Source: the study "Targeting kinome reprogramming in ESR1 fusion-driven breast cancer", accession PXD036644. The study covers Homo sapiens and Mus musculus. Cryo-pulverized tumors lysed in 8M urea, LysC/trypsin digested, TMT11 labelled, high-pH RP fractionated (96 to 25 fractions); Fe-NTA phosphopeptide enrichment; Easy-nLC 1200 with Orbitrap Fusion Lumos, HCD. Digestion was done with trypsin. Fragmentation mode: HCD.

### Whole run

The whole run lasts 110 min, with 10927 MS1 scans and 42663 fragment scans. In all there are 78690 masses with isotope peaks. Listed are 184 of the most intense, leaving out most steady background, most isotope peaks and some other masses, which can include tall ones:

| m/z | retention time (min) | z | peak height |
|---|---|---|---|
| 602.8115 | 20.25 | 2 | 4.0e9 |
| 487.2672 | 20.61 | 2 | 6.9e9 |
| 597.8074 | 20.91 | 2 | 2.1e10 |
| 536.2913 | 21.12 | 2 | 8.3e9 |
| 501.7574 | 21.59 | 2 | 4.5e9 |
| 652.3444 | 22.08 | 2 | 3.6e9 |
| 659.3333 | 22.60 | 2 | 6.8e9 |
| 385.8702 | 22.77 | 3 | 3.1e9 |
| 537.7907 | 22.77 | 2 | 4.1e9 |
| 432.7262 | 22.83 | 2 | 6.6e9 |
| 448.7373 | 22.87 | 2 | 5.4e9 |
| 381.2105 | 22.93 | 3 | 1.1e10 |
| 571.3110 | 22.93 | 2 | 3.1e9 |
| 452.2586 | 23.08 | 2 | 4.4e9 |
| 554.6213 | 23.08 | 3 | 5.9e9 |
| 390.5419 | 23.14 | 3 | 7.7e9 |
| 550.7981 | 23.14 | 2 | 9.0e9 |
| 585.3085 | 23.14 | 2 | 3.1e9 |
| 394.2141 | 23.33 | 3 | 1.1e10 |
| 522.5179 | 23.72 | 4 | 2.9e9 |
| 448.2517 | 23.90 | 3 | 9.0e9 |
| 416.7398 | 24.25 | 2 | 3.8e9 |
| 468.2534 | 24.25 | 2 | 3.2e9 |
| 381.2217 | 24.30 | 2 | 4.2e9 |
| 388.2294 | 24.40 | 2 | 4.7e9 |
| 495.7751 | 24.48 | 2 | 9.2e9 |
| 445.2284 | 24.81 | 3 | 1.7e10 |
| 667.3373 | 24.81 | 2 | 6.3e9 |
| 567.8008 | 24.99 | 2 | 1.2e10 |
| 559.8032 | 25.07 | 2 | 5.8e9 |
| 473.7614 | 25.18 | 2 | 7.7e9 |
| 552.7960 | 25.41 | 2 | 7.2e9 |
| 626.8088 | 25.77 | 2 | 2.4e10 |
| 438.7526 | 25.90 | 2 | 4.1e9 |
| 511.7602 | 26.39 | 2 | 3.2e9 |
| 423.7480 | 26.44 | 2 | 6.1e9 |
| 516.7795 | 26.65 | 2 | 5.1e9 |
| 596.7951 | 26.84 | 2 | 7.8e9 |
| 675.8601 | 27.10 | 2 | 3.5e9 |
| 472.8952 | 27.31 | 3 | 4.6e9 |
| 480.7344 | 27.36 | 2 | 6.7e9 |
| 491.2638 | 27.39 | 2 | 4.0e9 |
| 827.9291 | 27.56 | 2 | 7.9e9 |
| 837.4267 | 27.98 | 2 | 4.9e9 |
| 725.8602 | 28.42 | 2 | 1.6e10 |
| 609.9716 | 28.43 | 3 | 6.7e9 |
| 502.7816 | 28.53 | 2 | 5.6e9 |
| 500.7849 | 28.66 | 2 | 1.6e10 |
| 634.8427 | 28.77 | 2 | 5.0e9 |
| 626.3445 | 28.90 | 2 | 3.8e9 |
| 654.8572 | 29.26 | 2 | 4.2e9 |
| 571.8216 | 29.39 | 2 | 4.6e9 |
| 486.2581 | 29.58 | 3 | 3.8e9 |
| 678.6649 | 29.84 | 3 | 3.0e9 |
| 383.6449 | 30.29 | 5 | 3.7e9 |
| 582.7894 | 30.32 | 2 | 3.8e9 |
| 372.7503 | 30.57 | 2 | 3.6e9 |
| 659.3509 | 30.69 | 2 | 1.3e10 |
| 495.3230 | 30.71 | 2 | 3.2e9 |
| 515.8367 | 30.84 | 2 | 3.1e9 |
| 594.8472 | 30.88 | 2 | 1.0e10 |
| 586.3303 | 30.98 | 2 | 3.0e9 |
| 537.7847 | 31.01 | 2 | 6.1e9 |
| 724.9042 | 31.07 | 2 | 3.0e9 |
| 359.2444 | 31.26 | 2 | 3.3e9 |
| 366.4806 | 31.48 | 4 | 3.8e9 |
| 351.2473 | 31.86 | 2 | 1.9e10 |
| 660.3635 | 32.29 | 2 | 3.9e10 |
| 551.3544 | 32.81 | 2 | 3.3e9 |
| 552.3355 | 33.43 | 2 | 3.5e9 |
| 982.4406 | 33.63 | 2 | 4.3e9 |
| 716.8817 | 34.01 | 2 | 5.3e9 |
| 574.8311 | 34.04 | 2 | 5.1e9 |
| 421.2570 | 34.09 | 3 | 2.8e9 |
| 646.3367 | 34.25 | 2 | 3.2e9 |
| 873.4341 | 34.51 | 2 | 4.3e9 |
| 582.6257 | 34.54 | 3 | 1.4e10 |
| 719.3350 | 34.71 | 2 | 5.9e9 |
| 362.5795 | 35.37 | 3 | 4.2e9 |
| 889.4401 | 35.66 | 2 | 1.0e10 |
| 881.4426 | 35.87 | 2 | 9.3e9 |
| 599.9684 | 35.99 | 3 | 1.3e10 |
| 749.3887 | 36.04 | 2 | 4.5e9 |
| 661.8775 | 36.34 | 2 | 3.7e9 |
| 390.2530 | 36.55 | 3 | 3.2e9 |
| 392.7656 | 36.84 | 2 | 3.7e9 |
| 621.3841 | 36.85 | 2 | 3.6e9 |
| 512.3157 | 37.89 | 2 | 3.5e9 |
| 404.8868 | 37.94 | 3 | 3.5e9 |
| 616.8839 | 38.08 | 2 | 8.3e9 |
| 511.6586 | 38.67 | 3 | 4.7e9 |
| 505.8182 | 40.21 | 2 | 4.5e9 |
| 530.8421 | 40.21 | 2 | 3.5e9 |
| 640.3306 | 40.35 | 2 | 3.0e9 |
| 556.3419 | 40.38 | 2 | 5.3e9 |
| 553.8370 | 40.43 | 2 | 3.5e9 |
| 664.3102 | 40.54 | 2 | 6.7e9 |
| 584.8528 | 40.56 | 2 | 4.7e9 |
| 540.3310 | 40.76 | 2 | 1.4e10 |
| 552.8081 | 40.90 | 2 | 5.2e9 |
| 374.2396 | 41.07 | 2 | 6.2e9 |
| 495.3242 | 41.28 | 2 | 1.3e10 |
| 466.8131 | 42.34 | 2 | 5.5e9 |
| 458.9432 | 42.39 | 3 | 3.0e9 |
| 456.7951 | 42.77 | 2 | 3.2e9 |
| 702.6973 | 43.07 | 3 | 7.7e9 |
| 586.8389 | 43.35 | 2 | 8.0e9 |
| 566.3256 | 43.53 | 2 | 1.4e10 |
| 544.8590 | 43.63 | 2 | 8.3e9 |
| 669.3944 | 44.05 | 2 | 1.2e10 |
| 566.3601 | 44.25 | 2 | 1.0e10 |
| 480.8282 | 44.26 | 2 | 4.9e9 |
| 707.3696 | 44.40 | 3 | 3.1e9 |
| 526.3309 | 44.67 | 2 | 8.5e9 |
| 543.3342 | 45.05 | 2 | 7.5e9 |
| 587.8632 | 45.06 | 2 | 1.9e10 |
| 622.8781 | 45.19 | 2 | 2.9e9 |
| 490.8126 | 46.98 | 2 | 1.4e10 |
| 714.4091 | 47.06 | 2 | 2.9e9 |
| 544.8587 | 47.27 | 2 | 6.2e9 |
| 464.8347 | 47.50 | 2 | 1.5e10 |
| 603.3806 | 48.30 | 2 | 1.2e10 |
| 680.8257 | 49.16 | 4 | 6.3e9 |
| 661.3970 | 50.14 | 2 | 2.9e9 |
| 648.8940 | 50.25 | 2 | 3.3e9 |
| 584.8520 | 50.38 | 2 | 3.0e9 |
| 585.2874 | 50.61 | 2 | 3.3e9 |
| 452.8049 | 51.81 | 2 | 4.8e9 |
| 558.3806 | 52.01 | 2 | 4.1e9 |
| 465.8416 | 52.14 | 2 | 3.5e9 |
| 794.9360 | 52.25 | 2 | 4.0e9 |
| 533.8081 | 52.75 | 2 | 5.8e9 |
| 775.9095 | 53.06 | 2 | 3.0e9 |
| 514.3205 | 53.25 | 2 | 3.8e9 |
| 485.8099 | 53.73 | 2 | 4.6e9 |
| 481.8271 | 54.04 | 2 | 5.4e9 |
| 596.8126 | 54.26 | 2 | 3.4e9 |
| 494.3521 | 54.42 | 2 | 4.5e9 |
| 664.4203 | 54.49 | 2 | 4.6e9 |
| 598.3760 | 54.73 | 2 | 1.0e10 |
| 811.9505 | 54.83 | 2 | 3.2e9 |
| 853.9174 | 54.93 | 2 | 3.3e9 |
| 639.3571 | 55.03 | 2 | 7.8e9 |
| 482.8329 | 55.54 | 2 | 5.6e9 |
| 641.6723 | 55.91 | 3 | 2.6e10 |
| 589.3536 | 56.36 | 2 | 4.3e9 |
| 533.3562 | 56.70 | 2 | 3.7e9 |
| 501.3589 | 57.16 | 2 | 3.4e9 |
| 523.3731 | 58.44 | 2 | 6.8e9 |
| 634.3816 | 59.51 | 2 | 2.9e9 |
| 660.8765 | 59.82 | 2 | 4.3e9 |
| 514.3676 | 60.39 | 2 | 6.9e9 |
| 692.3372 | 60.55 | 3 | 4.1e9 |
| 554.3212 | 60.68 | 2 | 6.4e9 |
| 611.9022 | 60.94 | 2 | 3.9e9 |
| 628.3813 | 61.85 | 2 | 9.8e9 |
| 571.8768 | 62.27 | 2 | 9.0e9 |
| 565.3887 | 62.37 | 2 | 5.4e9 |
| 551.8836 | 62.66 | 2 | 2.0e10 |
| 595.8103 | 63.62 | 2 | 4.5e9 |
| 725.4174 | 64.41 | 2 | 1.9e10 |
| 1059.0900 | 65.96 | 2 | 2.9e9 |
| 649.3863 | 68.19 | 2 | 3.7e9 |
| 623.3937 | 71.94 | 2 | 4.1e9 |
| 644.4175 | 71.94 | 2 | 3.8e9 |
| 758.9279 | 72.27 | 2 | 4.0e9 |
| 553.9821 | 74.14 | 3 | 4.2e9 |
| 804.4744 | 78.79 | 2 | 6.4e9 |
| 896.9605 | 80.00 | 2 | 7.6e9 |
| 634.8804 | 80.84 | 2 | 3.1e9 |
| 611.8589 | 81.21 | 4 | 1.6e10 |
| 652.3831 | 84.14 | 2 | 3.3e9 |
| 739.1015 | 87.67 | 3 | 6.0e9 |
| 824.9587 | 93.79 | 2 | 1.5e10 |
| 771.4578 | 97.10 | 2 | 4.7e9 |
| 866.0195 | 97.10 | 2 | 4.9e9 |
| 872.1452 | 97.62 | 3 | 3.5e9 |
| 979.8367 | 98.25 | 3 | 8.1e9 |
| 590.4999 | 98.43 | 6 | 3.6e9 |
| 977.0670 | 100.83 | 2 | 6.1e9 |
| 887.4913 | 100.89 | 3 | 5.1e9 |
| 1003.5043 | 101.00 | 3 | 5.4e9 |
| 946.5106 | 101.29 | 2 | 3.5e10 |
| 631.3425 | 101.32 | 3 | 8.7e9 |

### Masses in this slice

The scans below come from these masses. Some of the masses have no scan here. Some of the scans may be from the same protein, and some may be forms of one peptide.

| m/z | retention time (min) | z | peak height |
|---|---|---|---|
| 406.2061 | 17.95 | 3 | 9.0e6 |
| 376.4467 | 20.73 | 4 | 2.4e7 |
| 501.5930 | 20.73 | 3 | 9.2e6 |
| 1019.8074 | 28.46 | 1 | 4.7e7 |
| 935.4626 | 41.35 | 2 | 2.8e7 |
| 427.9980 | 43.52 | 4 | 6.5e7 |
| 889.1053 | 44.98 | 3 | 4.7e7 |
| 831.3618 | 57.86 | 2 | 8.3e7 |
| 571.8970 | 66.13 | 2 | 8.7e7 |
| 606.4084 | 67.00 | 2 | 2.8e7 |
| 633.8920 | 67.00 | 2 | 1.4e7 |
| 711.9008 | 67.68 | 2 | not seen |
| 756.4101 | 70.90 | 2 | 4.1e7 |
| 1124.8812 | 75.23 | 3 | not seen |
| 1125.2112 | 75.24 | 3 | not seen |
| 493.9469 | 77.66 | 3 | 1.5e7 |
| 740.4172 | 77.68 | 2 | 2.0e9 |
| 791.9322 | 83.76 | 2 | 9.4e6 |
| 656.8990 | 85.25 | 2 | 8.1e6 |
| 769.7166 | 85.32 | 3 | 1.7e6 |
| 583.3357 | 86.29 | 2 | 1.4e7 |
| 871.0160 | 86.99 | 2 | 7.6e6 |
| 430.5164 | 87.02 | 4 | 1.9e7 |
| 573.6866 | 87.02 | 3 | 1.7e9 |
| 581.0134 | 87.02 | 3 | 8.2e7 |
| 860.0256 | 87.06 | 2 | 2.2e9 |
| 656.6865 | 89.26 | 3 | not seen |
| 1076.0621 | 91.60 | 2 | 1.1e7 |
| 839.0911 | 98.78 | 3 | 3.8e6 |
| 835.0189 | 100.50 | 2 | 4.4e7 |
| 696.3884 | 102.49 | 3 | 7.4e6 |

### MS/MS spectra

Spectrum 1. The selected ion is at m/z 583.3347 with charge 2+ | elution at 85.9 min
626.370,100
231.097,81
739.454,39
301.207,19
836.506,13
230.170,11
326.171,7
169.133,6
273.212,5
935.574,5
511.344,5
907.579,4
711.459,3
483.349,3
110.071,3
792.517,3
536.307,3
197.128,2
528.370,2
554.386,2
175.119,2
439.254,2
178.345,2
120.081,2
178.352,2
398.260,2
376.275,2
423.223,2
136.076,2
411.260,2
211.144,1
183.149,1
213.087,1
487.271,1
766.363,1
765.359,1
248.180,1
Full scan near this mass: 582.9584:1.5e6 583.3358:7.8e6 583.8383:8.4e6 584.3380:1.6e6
Ion assignments: 231.10 [y2 +PD]; 301.21 [b1 +[+229.1629]-A]; 398.26 [b2 +P]; 511.34 [b3 +L]; 626.37 [b4 +D]; 739.45 [b5 +I]; 836.51 [b6 +P]; 935.57 [b7 +V]; 213.09 [y2-H2O]; 273.21 [a1]; 483.35 [a3]; 711.46 [a5]; 907.58 [a7]; 169.13 [int. PV-CO]; 183.15 [int. PL-CO]; 197.13 [int. PV]; 211.14 [int. PL]; 326.17 [int. PLD]; 439.25 [int. PLDI]; 536.31 [int. PLDIP]; 230.17 [intact tag]
Assignment: [+229.1629]-APLDIPVPD
Match confidence: 0.99

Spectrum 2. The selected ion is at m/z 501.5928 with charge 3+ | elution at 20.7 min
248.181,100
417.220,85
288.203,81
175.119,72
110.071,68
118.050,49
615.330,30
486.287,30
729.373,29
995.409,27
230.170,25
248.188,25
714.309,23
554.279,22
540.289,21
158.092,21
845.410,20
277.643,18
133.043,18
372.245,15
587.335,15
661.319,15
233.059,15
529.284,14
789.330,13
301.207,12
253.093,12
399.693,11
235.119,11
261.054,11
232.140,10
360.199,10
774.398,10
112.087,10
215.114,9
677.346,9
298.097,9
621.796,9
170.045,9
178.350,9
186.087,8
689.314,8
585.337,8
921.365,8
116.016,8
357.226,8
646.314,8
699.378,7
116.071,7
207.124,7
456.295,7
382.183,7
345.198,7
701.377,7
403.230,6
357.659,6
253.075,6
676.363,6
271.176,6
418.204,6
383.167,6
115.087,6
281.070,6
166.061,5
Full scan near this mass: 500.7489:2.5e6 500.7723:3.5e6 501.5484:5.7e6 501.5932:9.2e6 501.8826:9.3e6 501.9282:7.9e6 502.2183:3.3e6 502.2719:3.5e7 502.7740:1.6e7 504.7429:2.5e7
Ion assignments: 175.12 [y1 +R]; 288.20 [y2 +I]; 403.23 [y3 +D]; 540.29 [y4 +H]; 677.35 [y5 +H]; 774.40 [y6 +P]; 301.21 [b1 +[+229.1629]-A]; 372.25 [b2 +A]; 486.29 [b3 +N]; 615.33 [b4 +E]; 729.37 [b5 +N]; 158.09 [y1-NH3]; 271.18 [y2-NH3]; 587.34 [a4]; 701.38 [a5]; 110.07 [Imm-H]; 112.09 [Imm-R-NH3]; 230.17 [intact tag]
Assignment: [+229.1629]-AANENPHHDIR
Match confidence: 0.99

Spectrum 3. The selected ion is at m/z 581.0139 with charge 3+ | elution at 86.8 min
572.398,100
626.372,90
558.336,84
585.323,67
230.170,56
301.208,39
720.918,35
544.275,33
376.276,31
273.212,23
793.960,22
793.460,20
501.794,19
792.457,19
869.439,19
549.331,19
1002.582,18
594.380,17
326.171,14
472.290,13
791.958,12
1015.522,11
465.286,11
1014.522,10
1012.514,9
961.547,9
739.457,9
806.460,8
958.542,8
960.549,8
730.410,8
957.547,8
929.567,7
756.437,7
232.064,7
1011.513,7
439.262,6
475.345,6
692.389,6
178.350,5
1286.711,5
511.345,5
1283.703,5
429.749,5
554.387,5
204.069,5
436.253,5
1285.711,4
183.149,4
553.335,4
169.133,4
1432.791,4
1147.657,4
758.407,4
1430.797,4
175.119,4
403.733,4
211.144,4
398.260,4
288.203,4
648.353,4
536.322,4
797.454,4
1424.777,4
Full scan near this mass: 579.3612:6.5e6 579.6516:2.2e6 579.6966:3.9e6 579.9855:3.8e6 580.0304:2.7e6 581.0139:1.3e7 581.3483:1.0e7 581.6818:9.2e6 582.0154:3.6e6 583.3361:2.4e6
Compared with scan 1, this peptide measures about 575.37 Da heavier. The peaks in common include scan 1's b1, b2, b3, b4 and b5. Moved by the same mass: scan 1's y2 to 806.46 (y5 here).
Ion assignments: 376.28 [y1 +K[+229.1629]]; 475.35 [y2 +V]; 572.40 [y3 +P]; 806.46 [y5 +PD[+21.9819]]; 403.73 [y5^2]; 1002.58 [y7 +PV]; 501.79 [y7^2]; 558.34 [y8^2 +I]; 720.92 [y11^2 +PLD]; 301.21 [b1 +[+229.1629]-A]; 398.26 [b2 +P]; 511.35 [b3 +L]; 626.37 [b4 +D]; 739.46 [b5 +I]; 554.39 [y3-H2O]; 549.33 [y8-H2O^2]; 273.21 [a1]; 183.15 [int. PL-CO]; 211.14 [int. PL]; 326.17 [int. PLD]; 230.17 [intact tag]
Assignment: [+229.1629]-APLDIPVPDPVK[+229.1629] and a sodium ion in place of a proton (+21.982 Da), position not fixed by the fragments
Match confidence: 0.90

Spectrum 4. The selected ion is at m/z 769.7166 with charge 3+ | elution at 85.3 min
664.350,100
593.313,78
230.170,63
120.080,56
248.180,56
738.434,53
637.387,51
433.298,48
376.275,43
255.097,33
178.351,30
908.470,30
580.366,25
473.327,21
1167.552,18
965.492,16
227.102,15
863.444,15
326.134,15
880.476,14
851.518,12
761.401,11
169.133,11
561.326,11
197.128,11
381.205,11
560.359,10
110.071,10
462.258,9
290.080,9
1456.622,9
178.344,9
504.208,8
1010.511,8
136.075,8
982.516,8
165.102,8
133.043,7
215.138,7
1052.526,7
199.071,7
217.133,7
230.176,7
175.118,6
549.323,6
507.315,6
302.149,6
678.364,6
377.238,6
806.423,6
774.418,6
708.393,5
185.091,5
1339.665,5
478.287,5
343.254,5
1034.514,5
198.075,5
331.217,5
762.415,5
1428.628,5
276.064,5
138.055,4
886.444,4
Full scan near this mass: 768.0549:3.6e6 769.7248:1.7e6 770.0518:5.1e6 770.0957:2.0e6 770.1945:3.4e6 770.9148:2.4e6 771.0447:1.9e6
Ion assignments: 376.28 [y1 +K[+229.1629]]; 433.30 [y2 +G]; 580.37 [y3 +F]; 637.39 [y4 +G]; 738.43 [y5 +T]; 851.52 [y6 +I]; 377.24 [b1 +[+229.1629]-F]; 478.29 [b2 +T]; 593.31 [b3 +D]; 664.35 [b4 +A]; 761.40 [b5 +P]; 908.47 [b6 +F]; 965.49 [b7 +G]; 1052.53 [b8 +S]; 1167.55 [b9 +D]; 1456.62 [b11 +C[+57.0215]E]; 1034.51 [b8-H2O]; 880.48 [a6]; 1428.63 [a11]; 197.13 [int. IT-H2O]; 215.14 [int. IT]; 276.06 [int. DC[+57.0215]]; 290.08 [int. C[+57.0215]E]; 302.15 [int. PFG]; 504.21 [int. PFGSD]; 120.08 [Imm-F]; 133.04 [Imm-C(cam)]; 230.17 [intact tag]
Assignment: [+229.1629]-FTDAPFGSDC[+57.0215]EITGFGK[+229.1629]
Match confidence: 0.99

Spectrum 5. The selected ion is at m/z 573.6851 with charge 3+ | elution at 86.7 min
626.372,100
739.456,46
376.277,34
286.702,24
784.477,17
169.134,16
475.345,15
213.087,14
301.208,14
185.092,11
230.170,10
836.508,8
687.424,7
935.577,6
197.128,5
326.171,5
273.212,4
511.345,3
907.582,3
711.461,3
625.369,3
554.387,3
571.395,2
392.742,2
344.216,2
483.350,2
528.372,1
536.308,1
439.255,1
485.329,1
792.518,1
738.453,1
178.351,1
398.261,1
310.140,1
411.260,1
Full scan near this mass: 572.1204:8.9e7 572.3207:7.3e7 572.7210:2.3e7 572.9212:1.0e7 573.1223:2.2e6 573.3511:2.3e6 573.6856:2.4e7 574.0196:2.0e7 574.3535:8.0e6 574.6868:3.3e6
Against scan 3, this peptide measures about 21.99 Da lighter. Shared peaks include scan 3's b1, b2, b3, b4, b5, y1 and y2. Moved by the same mass, divided by the ion's charge: scan 3's y5 to 784.48, y5^2 to 392.74.
Ion assignments: 376.28 [y1 +K[+229.1629]]; 475.35 [y2 +V]; 286.70 [y3^2 +P]; 687.42 [y4 +D]; 344.22 [y4^2]; 784.48 [y5 +P]; 392.74 [y5^2]; 301.21 [b1 +[+229.1629]-A]; 398.26 [b2 +P]; 511.35 [b3 +L]; 626.37 [b4 +D]; 739.46 [b5 +I]; 836.51 [b6 +P]; 935.58 [b7 +V]; 554.39 [y3-H2O]; 273.21 [a1]; 483.35 [a3]; 711.46 [a5]; 907.58 [a7]; 169.13 [int. PV-CO]; 185.09 [int. PD-CO]; 197.13 [int. PV]; 213.09 [int. PD]; 310.14 [int. PDP]; 326.17 [int. PLD]; 439.26 [int. PLDI]; 536.31 [int. PLDIP]; 230.17 [intact tag]
Assignment: [+229.1629]-APLDIPVPDPVK[+229.1629]
Match confidence: 0.99

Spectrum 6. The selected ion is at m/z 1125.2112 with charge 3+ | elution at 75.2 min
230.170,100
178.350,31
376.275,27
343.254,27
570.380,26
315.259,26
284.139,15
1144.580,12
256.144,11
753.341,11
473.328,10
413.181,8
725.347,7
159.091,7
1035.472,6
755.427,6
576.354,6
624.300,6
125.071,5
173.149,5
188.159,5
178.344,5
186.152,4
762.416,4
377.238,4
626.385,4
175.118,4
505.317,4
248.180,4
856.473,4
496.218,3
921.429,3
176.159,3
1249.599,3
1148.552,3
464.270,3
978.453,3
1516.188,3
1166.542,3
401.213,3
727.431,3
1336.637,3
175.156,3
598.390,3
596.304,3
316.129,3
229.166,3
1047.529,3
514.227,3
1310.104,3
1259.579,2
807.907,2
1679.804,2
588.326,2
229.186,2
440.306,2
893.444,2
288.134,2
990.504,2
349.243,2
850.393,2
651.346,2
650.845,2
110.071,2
Ion assignments: 376.28 [y1 +K[+229.1629]]; 505.32 [y2 +E]; 576.35 [y3 +A]; 762.42 [y5 +GE]; 990.50 [y7 +PM]; 1047.53 [y8 +G]; 1144.58 [y9 +P]; 650.85 [y10^2 +R]; 807.91 [y14^2]; 1166.54 [y23^2]; 1259.58 [y24^2 +W]; 1310.10 [y25^2 +T]; 1516.19 [y28^2 +PWE]; 343.25 [b1 +[+229.1629]-L]; 440.31 [b2 +P]; 626.39 [b3 +W]; 755.43 [b4 +E]; 856.47 [b5 +T]; 315.26 [a1]; 598.39 [a3]; 727.43 [a4]; 413.18 [int. PWE]; 514.23 [int. PWET]; 159.09 [Imm-W]; 230.17 [intact tag]; 651.35 [y10^2 iso1]
Assignment: [+229.1629]-LPWETWGSGGEGN[+0.9840]SAGGAERPGPMGEAEK[+229.1629]
Match confidence: 0.80

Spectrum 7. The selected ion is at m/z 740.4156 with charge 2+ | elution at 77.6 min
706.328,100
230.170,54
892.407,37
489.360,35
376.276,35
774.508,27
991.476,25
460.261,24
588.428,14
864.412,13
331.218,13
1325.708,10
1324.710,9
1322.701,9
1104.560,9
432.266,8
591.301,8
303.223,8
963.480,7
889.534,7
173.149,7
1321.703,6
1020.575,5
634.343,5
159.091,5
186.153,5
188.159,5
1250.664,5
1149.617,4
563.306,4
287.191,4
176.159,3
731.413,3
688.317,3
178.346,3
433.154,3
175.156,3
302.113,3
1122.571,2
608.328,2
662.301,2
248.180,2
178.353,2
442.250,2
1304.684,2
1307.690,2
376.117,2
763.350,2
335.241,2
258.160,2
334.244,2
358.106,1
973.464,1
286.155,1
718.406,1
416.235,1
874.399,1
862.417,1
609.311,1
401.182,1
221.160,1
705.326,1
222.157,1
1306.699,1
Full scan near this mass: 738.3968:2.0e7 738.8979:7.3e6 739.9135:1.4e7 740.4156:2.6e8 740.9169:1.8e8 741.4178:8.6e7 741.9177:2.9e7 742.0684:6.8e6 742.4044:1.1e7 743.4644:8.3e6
Ion assignments: 376.28 [y1 +K[+229.1629]]; 489.36 [y2 +L]; 588.43 [y3 +V]; 774.51 [y4 +W]; 889.53 [y5 +D]; 1020.58 [y6 +M]; 1149.62 [y7 +E]; 331.22 [b1 +[+229.1629]-T]; 460.26 [b2 +E]; 591.30 [b3 +M]; 706.33 [b4 +D]; 892.41 [b5 +W]; 991.48 [b6 +V]; 1104.56 [b7 +L]; 442.25 [b2-H2O]; 688.32 [b4-H2O]; 874.40 [b5-H2O]; 973.46 [b6-H2O]; 303.22 [a1]; 432.27 [a2]; 563.31 [a3]; 864.41 [a5]; 963.48 [a6]; 731.41 [prec-H2O^2]; 258.16 [int. WV-CO]; 286.16 [int. WV]; 302.11 [int. DW]; 358.11 [int. EMD-H2O]; 376.12 [int. EMD]; 401.18 [int. DWV]; 433.15 [int. MDW]; 159.09 [Imm-W]; 230.17 [intact tag]
Assignment: [+229.1629]-TEMDWVLK[+229.1629]
Match confidence: 0.99

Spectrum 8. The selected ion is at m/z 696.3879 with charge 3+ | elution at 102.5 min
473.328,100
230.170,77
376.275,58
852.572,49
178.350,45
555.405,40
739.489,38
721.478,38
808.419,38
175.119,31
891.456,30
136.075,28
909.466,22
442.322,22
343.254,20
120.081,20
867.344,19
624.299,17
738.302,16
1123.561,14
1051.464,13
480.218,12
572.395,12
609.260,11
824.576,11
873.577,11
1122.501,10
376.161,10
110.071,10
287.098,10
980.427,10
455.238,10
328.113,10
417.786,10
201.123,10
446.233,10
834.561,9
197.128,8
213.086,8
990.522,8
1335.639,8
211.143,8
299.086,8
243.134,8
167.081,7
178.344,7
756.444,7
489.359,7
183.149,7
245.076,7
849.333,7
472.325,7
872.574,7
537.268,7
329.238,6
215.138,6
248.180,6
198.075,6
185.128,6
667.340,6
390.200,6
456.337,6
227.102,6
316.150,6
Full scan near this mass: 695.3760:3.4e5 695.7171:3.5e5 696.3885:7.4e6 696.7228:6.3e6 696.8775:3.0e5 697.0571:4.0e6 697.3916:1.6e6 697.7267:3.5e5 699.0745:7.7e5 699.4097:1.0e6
Ion assignments: 175.12 [y1 +R]; 480.22 [y3 +SW[+31.9898]]; 609.26 [y4 +E]; 738.30 [y5 +E]; 867.34 [y6 +E]; 980.43 [y7 +L]; 1051.46 [y8 +A]; 1122.50 [y9 +A]; 343.25 [b1 +[+229.1629]-L]; 442.32 [b2 +V]; 555.41 [b3 +L]; 739.49 [b5 +PS]; 852.57 [b6 +L]; 376.16 [y2-NH3]; 849.33 [y6-H2O]; 721.48 [b5-H2O]; 834.56 [b6-H2O]; 824.58 [a6]; 230.17 [intact tag]
Assignment: [+229.1629]-LVLPSLLAALEEESW[+31.9898]R
Match confidence: 0.90

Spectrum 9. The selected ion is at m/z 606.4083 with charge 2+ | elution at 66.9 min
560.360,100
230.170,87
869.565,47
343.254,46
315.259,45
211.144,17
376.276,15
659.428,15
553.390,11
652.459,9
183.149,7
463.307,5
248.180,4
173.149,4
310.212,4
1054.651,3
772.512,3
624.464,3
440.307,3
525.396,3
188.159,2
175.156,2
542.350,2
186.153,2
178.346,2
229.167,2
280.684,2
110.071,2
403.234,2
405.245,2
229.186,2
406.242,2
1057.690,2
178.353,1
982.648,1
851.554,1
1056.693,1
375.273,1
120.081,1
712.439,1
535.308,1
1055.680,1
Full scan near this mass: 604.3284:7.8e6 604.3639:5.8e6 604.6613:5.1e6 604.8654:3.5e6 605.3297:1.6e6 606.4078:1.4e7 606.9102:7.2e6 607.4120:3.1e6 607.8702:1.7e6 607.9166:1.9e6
Ion assignments: 376.28 [y1 +K[+229.1629]]; 463.31 [y2 +S]; 560.36 [y3 +P]; 659.43 [y4 +V]; 772.51 [y5 +L]; 869.57 [y6 +P]; 343.25 [b1 +[+229.1629]-I]; 440.31 [b2 +P]; 553.39 [b3 +L]; 652.46 [b4 +V]; 542.35 [y3-H2O]; 851.55 [y6-H2O]; 315.26 [a1]; 525.40 [a3]; 624.46 [a4]; 183.15 [int. PL-CO]; 211.14 [int. PL]; 310.21 [int. PLV]; 230.17 [intact tag]
Assignment: [+229.1629]-IPLVPSK[+229.1629]
Match confidence: 0.90
Other possibilities: [+229.1629]-LPLVPSK[+229.1629] (confidence 0.05)

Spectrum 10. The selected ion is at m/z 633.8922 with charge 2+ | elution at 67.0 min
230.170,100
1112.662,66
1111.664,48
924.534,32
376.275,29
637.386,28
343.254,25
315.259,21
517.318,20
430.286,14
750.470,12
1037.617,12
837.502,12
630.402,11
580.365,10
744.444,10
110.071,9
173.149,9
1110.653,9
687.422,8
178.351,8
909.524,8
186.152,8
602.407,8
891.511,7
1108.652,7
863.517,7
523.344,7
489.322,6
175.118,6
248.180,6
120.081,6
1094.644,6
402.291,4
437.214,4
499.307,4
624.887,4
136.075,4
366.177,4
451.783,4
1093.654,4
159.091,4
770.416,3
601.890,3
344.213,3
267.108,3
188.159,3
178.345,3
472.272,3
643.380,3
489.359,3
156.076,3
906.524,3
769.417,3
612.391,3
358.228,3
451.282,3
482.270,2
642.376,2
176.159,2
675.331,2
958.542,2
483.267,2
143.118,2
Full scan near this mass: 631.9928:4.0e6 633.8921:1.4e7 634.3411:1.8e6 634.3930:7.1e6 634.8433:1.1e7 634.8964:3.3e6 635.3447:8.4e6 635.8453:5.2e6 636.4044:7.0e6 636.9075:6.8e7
Ion assignments: 376.28 [y1 +K[+229.1629]]; 523.34 [y2 +F]; 580.37 [y3 +G]; 637.39 [y4 +G]; 750.47 [y5 +L]; 837.50 [y6 +S]; 924.53 [y7 +S]; 343.25 [b1 +[+229.1629]-L]; 430.29 [b2 +S]; 517.32 [b3 +S]; 630.40 [b4 +L]; 687.42 [b5 +G]; 744.44 [b6 +G]; 891.51 [b7 +F]; 906.52 [y7-H2O]; 499.31 [b3-H2O]; 612.39 [b4-H2O]; 315.26 [a1]; 402.29 [a2]; 489.32 [a3]; 602.41 [a4]; 863.52 [a7]; 624.89 [prec-H2O^2]; 120.08 [Imm-F]; 230.17 [intact tag]
Assignment: [+229.1629]-LSSLGGFK[+229.1629]
Match confidence: 0.99

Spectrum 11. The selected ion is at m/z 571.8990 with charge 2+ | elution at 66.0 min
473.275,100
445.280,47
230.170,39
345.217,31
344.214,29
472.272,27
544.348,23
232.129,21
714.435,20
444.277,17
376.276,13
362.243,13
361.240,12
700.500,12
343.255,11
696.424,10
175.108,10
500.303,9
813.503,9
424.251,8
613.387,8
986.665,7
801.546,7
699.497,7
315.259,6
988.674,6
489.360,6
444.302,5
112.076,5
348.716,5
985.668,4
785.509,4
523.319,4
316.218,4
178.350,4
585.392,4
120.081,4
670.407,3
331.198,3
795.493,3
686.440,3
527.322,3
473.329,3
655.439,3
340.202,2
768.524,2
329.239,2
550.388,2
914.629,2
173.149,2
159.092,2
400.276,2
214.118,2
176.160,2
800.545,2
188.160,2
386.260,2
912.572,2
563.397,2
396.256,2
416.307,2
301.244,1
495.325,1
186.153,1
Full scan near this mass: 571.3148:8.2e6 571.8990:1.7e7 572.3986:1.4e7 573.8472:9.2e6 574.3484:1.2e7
Ion assignments: nothing assigned
Assignment: no peptide assigned

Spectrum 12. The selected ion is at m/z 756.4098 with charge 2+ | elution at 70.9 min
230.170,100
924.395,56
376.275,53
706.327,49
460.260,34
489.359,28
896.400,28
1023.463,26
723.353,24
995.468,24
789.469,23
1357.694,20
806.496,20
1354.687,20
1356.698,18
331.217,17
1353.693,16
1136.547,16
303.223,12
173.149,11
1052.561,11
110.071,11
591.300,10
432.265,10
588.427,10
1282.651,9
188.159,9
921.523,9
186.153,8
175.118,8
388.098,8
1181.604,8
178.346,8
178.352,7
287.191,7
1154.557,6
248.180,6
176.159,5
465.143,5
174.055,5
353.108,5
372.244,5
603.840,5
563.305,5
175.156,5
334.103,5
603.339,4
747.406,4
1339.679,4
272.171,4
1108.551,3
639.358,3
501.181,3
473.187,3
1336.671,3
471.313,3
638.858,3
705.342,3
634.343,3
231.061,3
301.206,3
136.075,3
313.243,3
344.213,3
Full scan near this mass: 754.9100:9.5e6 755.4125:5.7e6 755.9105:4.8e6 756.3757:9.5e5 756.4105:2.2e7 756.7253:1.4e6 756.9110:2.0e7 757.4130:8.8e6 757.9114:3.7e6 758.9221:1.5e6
Against scan 7, the neutral mass is about 31.99 Da heavier. The peaks in common include that scan's b1, b2, b3, b4, y1, y2 and y3. Shifted by that mass: that scan's b5 to 924.40, b6 to 1023.46, b7 to 1136.55, y4 to 806.50, y5 to 921.52.
Ion assignments: 376.28 [y1 +K[+229.1629]]; 489.36 [y2 +L]; 588.43 [y3 +V]; 806.50 [y4 +W[+31.9898]]; 921.52 [y5 +D]; 1052.56 [y6 +M]; 1181.60 [y7 +E]; 331.22 [b1 +[+229.1629]-T]; 460.26 [b2 +E]; 591.30 [b3 +M]; 706.33 [b4 +D]; 924.40 [b5 +W[+31.9898]]; 1023.46 [b6 +V]; 1136.55 [b7 +L]; 789.47 [y4-NH3]; 303.22 [a1]; 432.27 [a2]; 563.31 [a3]; 896.40 [a5]; 995.47 [a6]; 1108.55 [a7]; 747.41 [prec-H2O^2]; 334.10 [int. DW[+31.9898]]; 465.14 [int. MDW[+31.9898]]; 230.17 [intact tag]
Assignment: [+229.1629]-TEMDW[+31.9898]VLK[+229.1629]
Match confidence: 0.90

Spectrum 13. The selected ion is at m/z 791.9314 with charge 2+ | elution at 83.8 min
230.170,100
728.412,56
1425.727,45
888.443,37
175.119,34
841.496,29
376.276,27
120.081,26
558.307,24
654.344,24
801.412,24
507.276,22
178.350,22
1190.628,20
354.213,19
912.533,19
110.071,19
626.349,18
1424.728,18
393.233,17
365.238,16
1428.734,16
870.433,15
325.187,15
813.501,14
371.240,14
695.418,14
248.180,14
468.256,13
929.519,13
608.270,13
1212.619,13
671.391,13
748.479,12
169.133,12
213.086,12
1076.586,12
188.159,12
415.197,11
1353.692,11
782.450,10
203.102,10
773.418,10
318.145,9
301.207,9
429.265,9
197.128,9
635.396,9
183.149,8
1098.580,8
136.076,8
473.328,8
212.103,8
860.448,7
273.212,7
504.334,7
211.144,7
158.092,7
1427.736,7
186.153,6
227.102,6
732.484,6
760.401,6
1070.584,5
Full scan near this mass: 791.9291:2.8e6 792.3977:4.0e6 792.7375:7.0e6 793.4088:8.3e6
Ion assignments: 175.12 [y1 +R]; 371.24 [y3 +PV]; 695.42 [y6 +PLN]; 782.45 [y7 +S]; 929.52 [y8 +F]; 1076.59 [y9 +F]; 1190.63 [y10 +N]; 393.23 [b1 +[+229.1629]-Y]; 507.28 [b2 +N]; 654.34 [b3 +F]; 801.41 [b4 +F]; 888.44 [b5 +S]; 1098.58 [b7 +PL]; 1212.62 [b8 +N]; 158.09 [y1-NH3]; 354.21 [y3-NH3]; 468.26 [y4-NH3]; 870.43 [b5-H2O]; 365.24 [a1]; 626.35 [a3]; 773.42 [a4]; 860.45 [a5]; 1070.58 [a7]; 325.19 [int. PLN]; 120.08 [Imm-F]; 136.08 [Imm-Y]; 230.17 [intact tag]
Assignment: [+229.1629]-YNFFSPLNPVR
Match confidence: 0.99

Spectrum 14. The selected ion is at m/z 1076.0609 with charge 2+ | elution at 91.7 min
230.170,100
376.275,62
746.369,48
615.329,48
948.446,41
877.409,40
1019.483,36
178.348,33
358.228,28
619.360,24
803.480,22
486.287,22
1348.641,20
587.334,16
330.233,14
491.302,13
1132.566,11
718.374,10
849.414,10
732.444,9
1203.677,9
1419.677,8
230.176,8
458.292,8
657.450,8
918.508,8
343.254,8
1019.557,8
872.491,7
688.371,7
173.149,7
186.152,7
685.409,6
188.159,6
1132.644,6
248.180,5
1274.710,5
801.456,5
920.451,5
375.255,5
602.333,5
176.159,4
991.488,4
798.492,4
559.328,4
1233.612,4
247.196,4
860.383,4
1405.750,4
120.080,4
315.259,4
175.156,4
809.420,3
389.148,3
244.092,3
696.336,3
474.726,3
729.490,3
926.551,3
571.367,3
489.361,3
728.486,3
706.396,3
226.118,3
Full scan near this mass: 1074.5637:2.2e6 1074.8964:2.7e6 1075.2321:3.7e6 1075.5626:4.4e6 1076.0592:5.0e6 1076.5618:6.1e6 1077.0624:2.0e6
Ion assignments: 376.28 [y1 +K[+229.1629]]; 491.30 [y2 +D]; 619.36 [y3 +Q]; 732.44 [y4 +I]; 803.48 [y5 +A]; 918.51 [y6 +D]; 1019.56 [y7 +T]; 1132.64 [y8 +L]; 1203.68 [y9 +A]; 1274.71 [y10 +A]; 1405.75 [y11 +M]; 358.23 [b1 +[+229.1629]-Q]; 486.29 [b2 +Q]; 615.33 [b3 +E]; 746.37 [b4 +M]; 877.41 [b5 +M]; 948.45 [b6 +A]; 1019.48 [b7 +A]; 1132.57 [b8 +L]; 1233.61 [b9 +T]; 1348.64 [b10 +D]; 1419.68 [b11 +A]; 860.38 [b5-NH3]; 330.23 [a1]; 458.29 [a2]; 587.33 [a3]; 718.37 [a4]; 849.41 [a5]; 920.45 [a6]; 991.49 [a7]; 244.09 [int. QD]; 389.15 [int. QEM]; 230.17 [intact tag]
Assignment: [+229.1629]-QQEMMAALTDAIQDK[+229.1629]
Match confidence: 0.99
Probable co-eluting peptide: [+229.1629]-IVENLQSFNEITAM[+15.9949]TGDGVNDAPALK[+229.1629] [z=3] - 489.36 [y2]; 571.37 [b3]; 657.45 [y4]; 685.41 [b4]; 728.49 [y5]; 798.49 [b5]; 926.55 [b6]

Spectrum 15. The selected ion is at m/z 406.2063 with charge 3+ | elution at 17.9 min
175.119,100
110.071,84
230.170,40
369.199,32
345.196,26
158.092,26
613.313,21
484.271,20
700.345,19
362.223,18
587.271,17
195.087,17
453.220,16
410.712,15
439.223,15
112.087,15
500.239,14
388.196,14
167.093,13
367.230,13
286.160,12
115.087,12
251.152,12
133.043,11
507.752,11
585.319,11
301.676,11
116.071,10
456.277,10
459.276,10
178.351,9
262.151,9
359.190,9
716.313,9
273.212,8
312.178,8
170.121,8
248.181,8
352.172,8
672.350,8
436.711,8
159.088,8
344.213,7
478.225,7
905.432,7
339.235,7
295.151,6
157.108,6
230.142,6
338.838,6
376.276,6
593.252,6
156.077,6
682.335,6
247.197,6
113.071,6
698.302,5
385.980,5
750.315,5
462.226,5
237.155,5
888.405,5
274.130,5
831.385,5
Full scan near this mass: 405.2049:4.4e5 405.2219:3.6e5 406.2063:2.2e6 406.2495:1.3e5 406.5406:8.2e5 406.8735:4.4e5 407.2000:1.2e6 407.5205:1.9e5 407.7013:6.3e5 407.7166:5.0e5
Ion assignments: 175.12 [y1 +R]; 312.18 [y2 +H]; 369.20 [y3 +G]; 500.24 [y4 +M]; 587.27 [y5 +S]; 716.31 [y6 +E]; 436.71 [y7^2 +R]; 345.20 [b1 +[+229.1629]-D]; 251.15 [b2^2 +R]; 359.19 [b4^2 +ES]; 905.43 [b6 +MG]; 453.22 [b6^2]; 157.11 [y1-H2O]; 158.09 [y1-NH3]; 295.15 [y2-NH3]; 352.17 [y3-NH3]; 698.30 [y6-H2O]; 484.27 [b2-NH3]; 613.31 [b3-NH3]; 700.35 [b4-NH3]; 831.39 [b5-NH3]; 888.41 [b6-NH3]; 167.09 [int. GH-CO]; 195.09 [int. GH]; 110.07 [Imm-H]; 112.09 [Imm-R-NH3]; 230.17 [intact tag]
Assignment: [+229.1629]-DRESMGHR
Match confidence: 0.99

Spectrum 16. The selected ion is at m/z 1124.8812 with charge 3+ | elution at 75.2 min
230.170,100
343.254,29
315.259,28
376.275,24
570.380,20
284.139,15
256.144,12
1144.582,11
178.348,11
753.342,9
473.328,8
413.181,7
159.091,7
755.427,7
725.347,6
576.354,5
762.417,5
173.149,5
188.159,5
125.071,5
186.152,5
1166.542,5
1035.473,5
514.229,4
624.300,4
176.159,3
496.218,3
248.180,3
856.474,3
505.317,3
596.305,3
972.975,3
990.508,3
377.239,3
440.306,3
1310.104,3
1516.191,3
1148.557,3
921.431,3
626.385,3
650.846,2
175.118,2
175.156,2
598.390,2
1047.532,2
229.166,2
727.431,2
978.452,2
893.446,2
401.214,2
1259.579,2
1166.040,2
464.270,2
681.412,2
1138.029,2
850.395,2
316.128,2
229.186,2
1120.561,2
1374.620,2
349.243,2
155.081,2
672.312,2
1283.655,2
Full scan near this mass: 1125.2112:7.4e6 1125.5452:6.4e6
Ion assignments: 376.28 [y1 +K[+229.1629]]; 505.32 [y2 +E]; 576.35 [y3 +A]; 762.42 [y5 +GE]; 990.51 [y7 +PM]; 1047.53 [y8 +G]; 1144.58 [y9 +P]; 650.85 [y10^2 +R]; 1166.04 [y23^2]; 978.45 [y27^3]; 343.25 [b1 +[+229.1629]-L]; 440.31 [b2 +P]; 626.39 [b3 +W]; 755.43 [b4 +E]; 856.47 [b5 +T]; 1283.66 [y10-NH3]; 315.26 [a1]; 598.39 [a3]; 727.43 [a4]; 413.18 [int. PWE]; 514.23 [int. PWET]; 159.09 [Imm-W]; 230.17 [intact tag]; 1166.54 [y23^2 iso1]
Assignment: [+229.1629]-LPWETWGSGGEGNSAGGAERPGPMGEAEK[+229.1629]
Match confidence: 0.99

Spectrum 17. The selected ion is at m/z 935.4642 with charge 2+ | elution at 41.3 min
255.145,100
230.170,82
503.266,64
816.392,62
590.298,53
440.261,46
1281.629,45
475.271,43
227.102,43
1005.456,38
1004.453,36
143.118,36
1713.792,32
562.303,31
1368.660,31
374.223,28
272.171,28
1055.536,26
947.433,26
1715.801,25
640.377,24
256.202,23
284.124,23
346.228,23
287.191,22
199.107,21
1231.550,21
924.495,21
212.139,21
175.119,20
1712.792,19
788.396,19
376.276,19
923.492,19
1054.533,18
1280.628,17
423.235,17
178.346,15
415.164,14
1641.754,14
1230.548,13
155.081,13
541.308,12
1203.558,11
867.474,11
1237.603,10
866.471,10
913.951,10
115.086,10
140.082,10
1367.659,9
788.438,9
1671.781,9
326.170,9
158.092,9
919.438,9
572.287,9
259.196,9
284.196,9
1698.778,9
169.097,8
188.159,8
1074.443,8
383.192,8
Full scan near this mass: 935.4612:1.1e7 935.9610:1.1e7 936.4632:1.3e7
Ion assignments: 175.12 [y1 +R]; 272.17 [y2 +P]; 440.26 [y4 +PA]; 541.31 [y5 +T]; 640.38 [y6 +V]; 866.47 [y8 +PE]; 923.49 [y9 +G]; 1054.53 [y10 +M]; 1280.63 [y12 +PE]; 1367.66 [y13 +S]; 287.19 [b1 +[+229.1629]-G]; 374.22 [b2 +S]; 503.27 [b3 +E]; 590.30 [b4 +S]; 816.39 [b6 +PE]; 947.43 [b7 +M]; 1004.45 [b8 +G]; 1230.55 [b10 +PE]; 158.09 [y1-NH3]; 255.15 [y2-NH3]; 423.24 [y4-NH3]; 572.29 [b4-H2O]; 259.20 [a1]; 346.23 [a2]; 475.27 [a3]; 562.30 [a4]; 788.40 [a6]; 919.44 [a7]; 155.08 [int. GP]; 169.10 [int. PA]; 199.11 [int. TP]; 227.10 [int. PE]; 284.12 [int. GPE]; 326.17 [int. PEV]; 383.19 [int. GPEV]; 415.16 [int. PEMG]; 230.17 [intact tag]; 867.47 [y8 iso1]; 924.50 [y9 iso1]; 1005.46 [b8 iso1]
Assignment: [+229.1629]-GSESPEMGPEVTPAPR
Match confidence: 0.99

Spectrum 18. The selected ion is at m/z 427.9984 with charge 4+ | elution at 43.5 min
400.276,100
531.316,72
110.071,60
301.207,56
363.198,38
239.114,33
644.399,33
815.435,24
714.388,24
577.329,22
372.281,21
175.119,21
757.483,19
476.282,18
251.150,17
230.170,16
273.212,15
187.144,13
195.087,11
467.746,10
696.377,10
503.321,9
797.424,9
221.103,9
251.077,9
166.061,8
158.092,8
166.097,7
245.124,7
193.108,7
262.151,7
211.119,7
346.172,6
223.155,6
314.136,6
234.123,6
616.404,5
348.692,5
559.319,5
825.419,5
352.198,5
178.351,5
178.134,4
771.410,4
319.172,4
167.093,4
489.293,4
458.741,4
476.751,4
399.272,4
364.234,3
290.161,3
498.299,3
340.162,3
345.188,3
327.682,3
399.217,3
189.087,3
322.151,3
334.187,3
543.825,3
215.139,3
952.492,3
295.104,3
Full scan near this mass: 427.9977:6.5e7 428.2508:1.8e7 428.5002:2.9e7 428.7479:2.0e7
Ion assignments: 175.12 [y1 +R]; 262.15 [y2 +S]; 363.20 [y3 +T]; 476.28 [y4 +I]; 577.33 [y5 +T]; 714.39 [y6 +H]; 815.44 [y7 +T]; 952.49 [y8 +H]; 476.75 [y8^2]; 301.21 [b1 +[+229.1629]-A]; 400.28 [b2 +V]; 531.32 [b3 +M]; 644.40 [b4 +L]; 757.48 [b5 +L]; 498.30 [b7^2 +HT]; 158.09 [y1-NH3]; 245.12 [y2-NH3]; 345.19 [y3-H2O]; 346.17 [y3-NH3]; 559.32 [y5-H2O]; 696.38 [y6-H2O]; 348.69 [y6-H2O^2]; 797.42 [y7-H2O]; 399.22 [y7-H2O^2]; 467.75 [y8-H2O^2]; 489.29 [b7-H2O^2]; 273.21 [a1]; 372.28 [a2]; 503.32 [a3]; 616.40 [a4]; 187.14 [int. TI-CO]; 189.09 [int. TS]; 211.12 [int. HT-CO]; 215.14 [int. TI]; 221.10 [int. HT-H2O]; 223.16 [int. LH-CO]; 239.11 [int. HT]; 251.15 [int. LH]; 322.15 [int. THT-H2O]; 334.19 [int. LHT-H2O]; 340.16 [int. THT]; 352.20 [int. LHT]; 364.23 [int. LLH]; 110.07 [Imm-H]; 230.17 [intact tag]
Assignment: [+229.1629]-AVMLLHTHTITSR
Match confidence: 0.99

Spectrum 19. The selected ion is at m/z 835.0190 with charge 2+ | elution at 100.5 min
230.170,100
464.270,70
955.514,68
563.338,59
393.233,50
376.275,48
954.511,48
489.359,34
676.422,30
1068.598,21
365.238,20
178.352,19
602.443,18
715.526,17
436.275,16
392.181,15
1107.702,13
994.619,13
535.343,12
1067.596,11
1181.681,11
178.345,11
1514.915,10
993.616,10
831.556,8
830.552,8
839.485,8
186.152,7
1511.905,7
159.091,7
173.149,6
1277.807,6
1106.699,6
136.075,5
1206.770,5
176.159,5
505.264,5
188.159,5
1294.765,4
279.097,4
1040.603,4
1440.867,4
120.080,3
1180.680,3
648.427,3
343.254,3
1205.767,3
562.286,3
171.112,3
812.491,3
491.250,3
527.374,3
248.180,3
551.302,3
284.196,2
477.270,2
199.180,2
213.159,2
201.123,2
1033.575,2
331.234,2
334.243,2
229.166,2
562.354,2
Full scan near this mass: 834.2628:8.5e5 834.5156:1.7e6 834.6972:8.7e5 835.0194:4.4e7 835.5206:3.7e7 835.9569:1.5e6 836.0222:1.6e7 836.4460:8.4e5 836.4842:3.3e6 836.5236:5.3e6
Ion assignments: 376.28 [y1 +K[+229.1629]]; 489.36 [y2 +L]; 602.44 [y3 +I]; 715.53 [y4 +I]; 830.55 [y5 +D]; 993.62 [y6 +Y]; 1106.70 [y7 +L]; 1205.77 [y8 +V]; 393.23 [b1 +[+229.1629]-Y]; 464.27 [b2 +A]; 563.34 [b3 +V]; 676.42 [b4 +L]; 839.49 [b5 +Y]; 954.51 [b6 +D]; 1067.60 [b7 +I]; 1180.68 [b8 +I]; 365.24 [a1]; 436.28 [a2]; 535.34 [a3]; 648.43 [a4]; 171.11 [int. AV]; 213.16 [int. VL]; 279.10 [int. YD]; 284.20 [int. AVL]; 392.18 [int. LYD]; 491.25 [int. VLYD]; 505.26 [int. LYDI]; 136.08 [Imm-Y]; 230.17 [intact tag]; 831.56 [y5 iso1]
Assignment: [+229.1629]-YAVLYDIILK[+229.1629]
Match confidence: 0.99

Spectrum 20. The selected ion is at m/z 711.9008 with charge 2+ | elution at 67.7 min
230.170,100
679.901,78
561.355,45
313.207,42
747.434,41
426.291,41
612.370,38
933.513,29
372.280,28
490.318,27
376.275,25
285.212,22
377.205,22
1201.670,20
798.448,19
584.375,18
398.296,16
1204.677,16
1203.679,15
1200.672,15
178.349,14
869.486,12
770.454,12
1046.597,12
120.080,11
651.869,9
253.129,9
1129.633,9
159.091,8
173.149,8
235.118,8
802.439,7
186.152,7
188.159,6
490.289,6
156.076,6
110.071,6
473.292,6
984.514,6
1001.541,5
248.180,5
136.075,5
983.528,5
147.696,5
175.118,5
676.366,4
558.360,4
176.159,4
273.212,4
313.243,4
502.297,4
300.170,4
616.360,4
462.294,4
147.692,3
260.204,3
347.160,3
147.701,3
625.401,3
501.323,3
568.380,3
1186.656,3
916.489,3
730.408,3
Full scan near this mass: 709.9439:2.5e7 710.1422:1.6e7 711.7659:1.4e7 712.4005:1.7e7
Ion assignments: 376.28 [y1 +K[+229.1629]]; 490.32 [y2 +N]; 561.36 [y3 +A]; 747.43 [y4 +W]; 933.51 [y5 +W]; 1046.60 [y6 +I]; 377.21 [b1 +[+229.1629]-M[+15.9949]]; 490.29 [b2 +I]; 676.37 [b3 +W]; 473.29 [y2-NH3]; 730.41 [y4-NH3]; 916.49 [y5-NH3]; 426.29 [b2-CH4SO]; 612.37 [b3-CH4SO]; 798.45 [b4-CH4SO]; 869.49 [b5-CH4SO]; 983.53 [b6-CH4SO]; 462.29 [a2]; 679.90 [prec-CH4SO^2]; 159.09 [Imm-W]; 230.17 [intact tag]
Assignment: [+229.1629]-M[+15.9949]IWWANK[+229.1629]
Match confidence: 0.99

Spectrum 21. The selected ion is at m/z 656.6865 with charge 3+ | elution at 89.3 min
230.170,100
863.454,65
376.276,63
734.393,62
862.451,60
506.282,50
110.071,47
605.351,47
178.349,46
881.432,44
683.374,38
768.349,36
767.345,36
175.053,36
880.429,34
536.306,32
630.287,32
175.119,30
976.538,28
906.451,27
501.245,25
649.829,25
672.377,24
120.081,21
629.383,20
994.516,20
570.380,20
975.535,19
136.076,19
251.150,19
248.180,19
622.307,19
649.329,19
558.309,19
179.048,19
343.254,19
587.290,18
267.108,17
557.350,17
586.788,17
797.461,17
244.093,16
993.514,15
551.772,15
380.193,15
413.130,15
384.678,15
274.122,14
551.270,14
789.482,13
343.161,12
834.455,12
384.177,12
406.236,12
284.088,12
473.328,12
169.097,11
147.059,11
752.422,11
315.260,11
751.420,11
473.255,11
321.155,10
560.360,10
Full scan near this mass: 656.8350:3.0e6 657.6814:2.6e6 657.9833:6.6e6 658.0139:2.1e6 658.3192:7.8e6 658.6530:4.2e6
Ion assignments: 175.12 [y1 +R]; 501.25 [y3 +YY]; 630.29 [y4 +E]; 767.35 [y5 +H]; 384.18 [y5^2]; 880.43 [y6 +L]; 993.51 [y7 +I]; 506.28 [b2 +[+229.1629]-FE]; 605.35 [b3 +V]; 734.39 [b4 +E]; 862.45 [b5 +Q]; 975.54 [b6 +L]; 321.16 [y2-NH3]; 834.46 [a5]; 380.19 [int. LHE]; 110.07 [Imm-H]; 120.08 [Imm-F]; 136.08 [Imm-Y]; 230.17 [intact tag]; 863.45 [b5 iso1]
Assignment: [+229.1629]-FEVEQLILHEYYR
Match confidence: 0.99

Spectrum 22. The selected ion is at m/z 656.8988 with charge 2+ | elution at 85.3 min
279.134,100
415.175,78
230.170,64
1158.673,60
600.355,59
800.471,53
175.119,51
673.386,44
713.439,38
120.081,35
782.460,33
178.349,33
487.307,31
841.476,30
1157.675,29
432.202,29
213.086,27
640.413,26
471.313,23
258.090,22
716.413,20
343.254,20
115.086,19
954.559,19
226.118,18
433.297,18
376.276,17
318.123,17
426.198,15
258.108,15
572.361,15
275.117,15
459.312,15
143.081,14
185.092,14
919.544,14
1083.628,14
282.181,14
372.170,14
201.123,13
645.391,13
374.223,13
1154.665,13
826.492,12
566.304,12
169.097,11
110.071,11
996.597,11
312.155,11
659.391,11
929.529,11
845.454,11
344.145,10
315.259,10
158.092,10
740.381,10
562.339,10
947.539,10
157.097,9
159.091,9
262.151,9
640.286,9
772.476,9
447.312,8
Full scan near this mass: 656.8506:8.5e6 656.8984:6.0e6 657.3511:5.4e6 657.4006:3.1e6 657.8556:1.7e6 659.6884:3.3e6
Ion assignments: 175.12 [y1 +R]; 640.41 [y6]; 826.49 [y7 +W]; 996.60 [y9 +GL]; 374.22 [b2 +[+229.1629]-SG]; 487.31 [b3 +L]; 673.39 [b4 +W]; 841.48 [b6 +PA]; 954.56 [b7 +L]; 158.09 [y1-NH3]; 459.31 [a3]; 645.39 [a4]; 159.09 [Imm-W]; 230.17 [intact tag]
Assignment: [+229.1629]-SGLWPALLAR
Match confidence: 0.99

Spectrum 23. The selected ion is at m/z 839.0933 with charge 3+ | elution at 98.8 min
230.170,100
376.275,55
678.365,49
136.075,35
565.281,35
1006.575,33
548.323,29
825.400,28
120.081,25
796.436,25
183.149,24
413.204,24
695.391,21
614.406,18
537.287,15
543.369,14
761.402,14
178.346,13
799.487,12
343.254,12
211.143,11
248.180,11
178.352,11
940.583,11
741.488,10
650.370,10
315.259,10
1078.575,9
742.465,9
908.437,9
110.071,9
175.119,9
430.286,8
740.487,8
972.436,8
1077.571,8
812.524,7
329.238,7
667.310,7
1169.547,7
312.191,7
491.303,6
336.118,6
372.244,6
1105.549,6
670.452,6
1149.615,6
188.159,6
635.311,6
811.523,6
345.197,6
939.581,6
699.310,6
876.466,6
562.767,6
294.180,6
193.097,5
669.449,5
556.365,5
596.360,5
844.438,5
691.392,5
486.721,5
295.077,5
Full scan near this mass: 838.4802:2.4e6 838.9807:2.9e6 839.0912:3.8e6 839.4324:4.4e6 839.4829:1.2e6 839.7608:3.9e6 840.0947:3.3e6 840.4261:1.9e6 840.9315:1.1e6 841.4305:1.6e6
Ion assignments: 376.28 [y1 +K[+229.1629]]; 491.30 [y2 +D]; 548.32 [y3 +G]; 695.39 [y4 +F]; 796.44 [y5 +T]; 1006.58 [y7 +PI]; 345.20 [b1 +[+229.1629]-D]; 565.28 [b3 +GY]; 678.37 [b4 +I]; 825.40 [b5 +M[+15.9949]]; 972.44 [b6 +M[+15.9949]]; 761.40 [b5-CH4SO]; 908.44 [b6-CH4SO]; 1169.55 [b8-CH4SO]; 537.29 [a3]; 650.37 [a4]; 183.15 [int. LP-CO]; 211.14 [int. LP]; 294.18 [int. PIT-H2O]; 295.08 [int. M[+15.9949]M[+15.9949]]; 312.19 [int. PIT]; 120.08 [Imm-F]; 136.08 [Imm-Y]; 230.17 [intact tag]
Assignment: [+229.1629]-DGYIM[+15.9949]M[+15.9949]FNYLPITFGDK[+229.1629]
Match confidence: 0.99

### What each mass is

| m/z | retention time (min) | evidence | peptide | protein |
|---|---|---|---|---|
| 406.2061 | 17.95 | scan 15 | [+229.1629]-DRESMGHR | HNRNPF |
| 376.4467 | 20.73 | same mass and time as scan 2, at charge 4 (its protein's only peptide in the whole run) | [+229.1629]-AANENPHHDIR | ZCCHC7 (rests on one peptide) |
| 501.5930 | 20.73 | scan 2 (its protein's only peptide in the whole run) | [+229.1629]-AANENPHHDIR | ZCCHC7 (rests on one peptide) |
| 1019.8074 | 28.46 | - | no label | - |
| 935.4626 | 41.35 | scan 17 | [+229.1629]-GSESPEMGPEVTPAPR | RFX5 |
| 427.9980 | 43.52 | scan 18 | [+229.1629]-AVMLLHTHTITSR | GCN1 |
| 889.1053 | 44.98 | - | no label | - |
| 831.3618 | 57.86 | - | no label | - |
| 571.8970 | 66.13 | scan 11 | no label | - |
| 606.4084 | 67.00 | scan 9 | [+229.1629]-IPLVPSK[+229.1629] | RFX5 (or a close relative) |
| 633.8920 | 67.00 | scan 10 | [+229.1629]-LSSLGGFK[+229.1629] | GCN1 |
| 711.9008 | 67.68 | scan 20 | [+229.1629]-M[+15.9949]IWWANK[+229.1629] | GCN1 |
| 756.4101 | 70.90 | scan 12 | [+229.1629]-TEMDW[+31.9898]VLK[+229.1629] | HNRNPF |
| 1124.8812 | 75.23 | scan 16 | [+229.1629]-LPWETWGSGGEGNSAGGAERPGPMGEAEK[+229.1629] | RFX5 |
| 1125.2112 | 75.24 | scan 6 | [+229.1629]-LPWETWGSGGEGN[+0.9840]SAGGAERPGPMGEAEK[+229.1629] (uncertain) | RFX5, if the peptide is right |
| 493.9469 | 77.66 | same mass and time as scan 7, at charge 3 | [+229.1629]-TEMDWVLK[+229.1629] | HNRNPF |
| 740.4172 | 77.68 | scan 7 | [+229.1629]-TEMDWVLK[+229.1629] | HNRNPF |
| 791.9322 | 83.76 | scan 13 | [+229.1629]-YNFFSPLNPVR | HNRNPF (or a close relative) |
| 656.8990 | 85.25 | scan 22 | [+229.1629]-SGLWPALLAR | GCN1 |
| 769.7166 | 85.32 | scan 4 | [+229.1629]-FTDAPFGSDC[+57.0215]EITGFGK[+229.1629] | Plau |
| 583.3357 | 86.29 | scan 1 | [+229.1629]-APLDIPVPD | PSME1 |
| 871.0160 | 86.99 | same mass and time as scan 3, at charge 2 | [+229.1629]-APLDIPVPDPVK[+229.1629] with a sodium ion in place of a proton (+21.982 Da) (unlocalised) | PSME1 |
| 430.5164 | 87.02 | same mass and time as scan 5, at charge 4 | [+229.1629]-APLDIPVPDPVK[+229.1629] | PSME1 |
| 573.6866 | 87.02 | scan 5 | [+229.1629]-APLDIPVPDPVK[+229.1629] | PSME1 |
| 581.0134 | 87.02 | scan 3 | [+229.1629]-APLDIPVPDPVK[+229.1629] + a sodium ion in place of a proton (+21.982 Da) (site open) | PSME1 |
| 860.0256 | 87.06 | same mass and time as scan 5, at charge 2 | [+229.1629]-APLDIPVPDPVK[+229.1629] | PSME1 |
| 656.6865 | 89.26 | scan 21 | [+229.1629]-FEVEQLILHEYYR | Plau |
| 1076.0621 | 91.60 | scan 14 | [+229.1629]-QQEMMAALTDAIQDK[+229.1629] | GCN1 |
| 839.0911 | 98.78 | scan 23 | [+229.1629]-DGYIM[+15.9949]M[+15.9949]FNYLPITFGDK[+229.1629] | GCN1 |
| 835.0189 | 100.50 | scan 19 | [+229.1629]-YAVLYDIILK[+229.1629] | PSME1 |
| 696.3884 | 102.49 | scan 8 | [+229.1629]-LVLPSLLAALEEESW[+31.9898]R | GCN1 |

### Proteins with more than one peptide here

- Scans 1, 3, 5 and 19: 3 peptides of Proteasome activator complex subunit 1 (PSME1, Q06323). These scans cover residues 59-70 and 223-232 of its 249 residues.
- Scans 4 and 21: 2 peptides of Urokinase-type plasminogen activator (Plau, P06869, Mus musculus). These scans cover residues 256-268 and 306-322 of its 433 residues.
- Scans 7, 12, 13 and 15: 3 peptides of Heterogeneous nuclear ribonucleoprotein F (HNRNPF, P52597). These scans cover residues 74-81, 91-98 and 306-316 of its 415 residues. 1 of the peptides could also come from a close relative.
- Scans 8, 10, 14, 18, 20, 22 and 23: 7 peptides of Stalled ribosome sensor GCN1 (GCN1, Q92616). These scans cover residues 592-599, 684-693, 950-962, 1415-1429, 1497-1512, 1754-1770 and 2573-2579 of its 2671 residues.
- Scans 9, 16 and 17: 3 peptides of DNA-binding protein RFX5 (RFX5, P48382). These scans cover residues 182-197, 498-526 and 558-564 of its 616 residues. 1 of the peptides could also come from a close relative. Scan 6 may belong here too.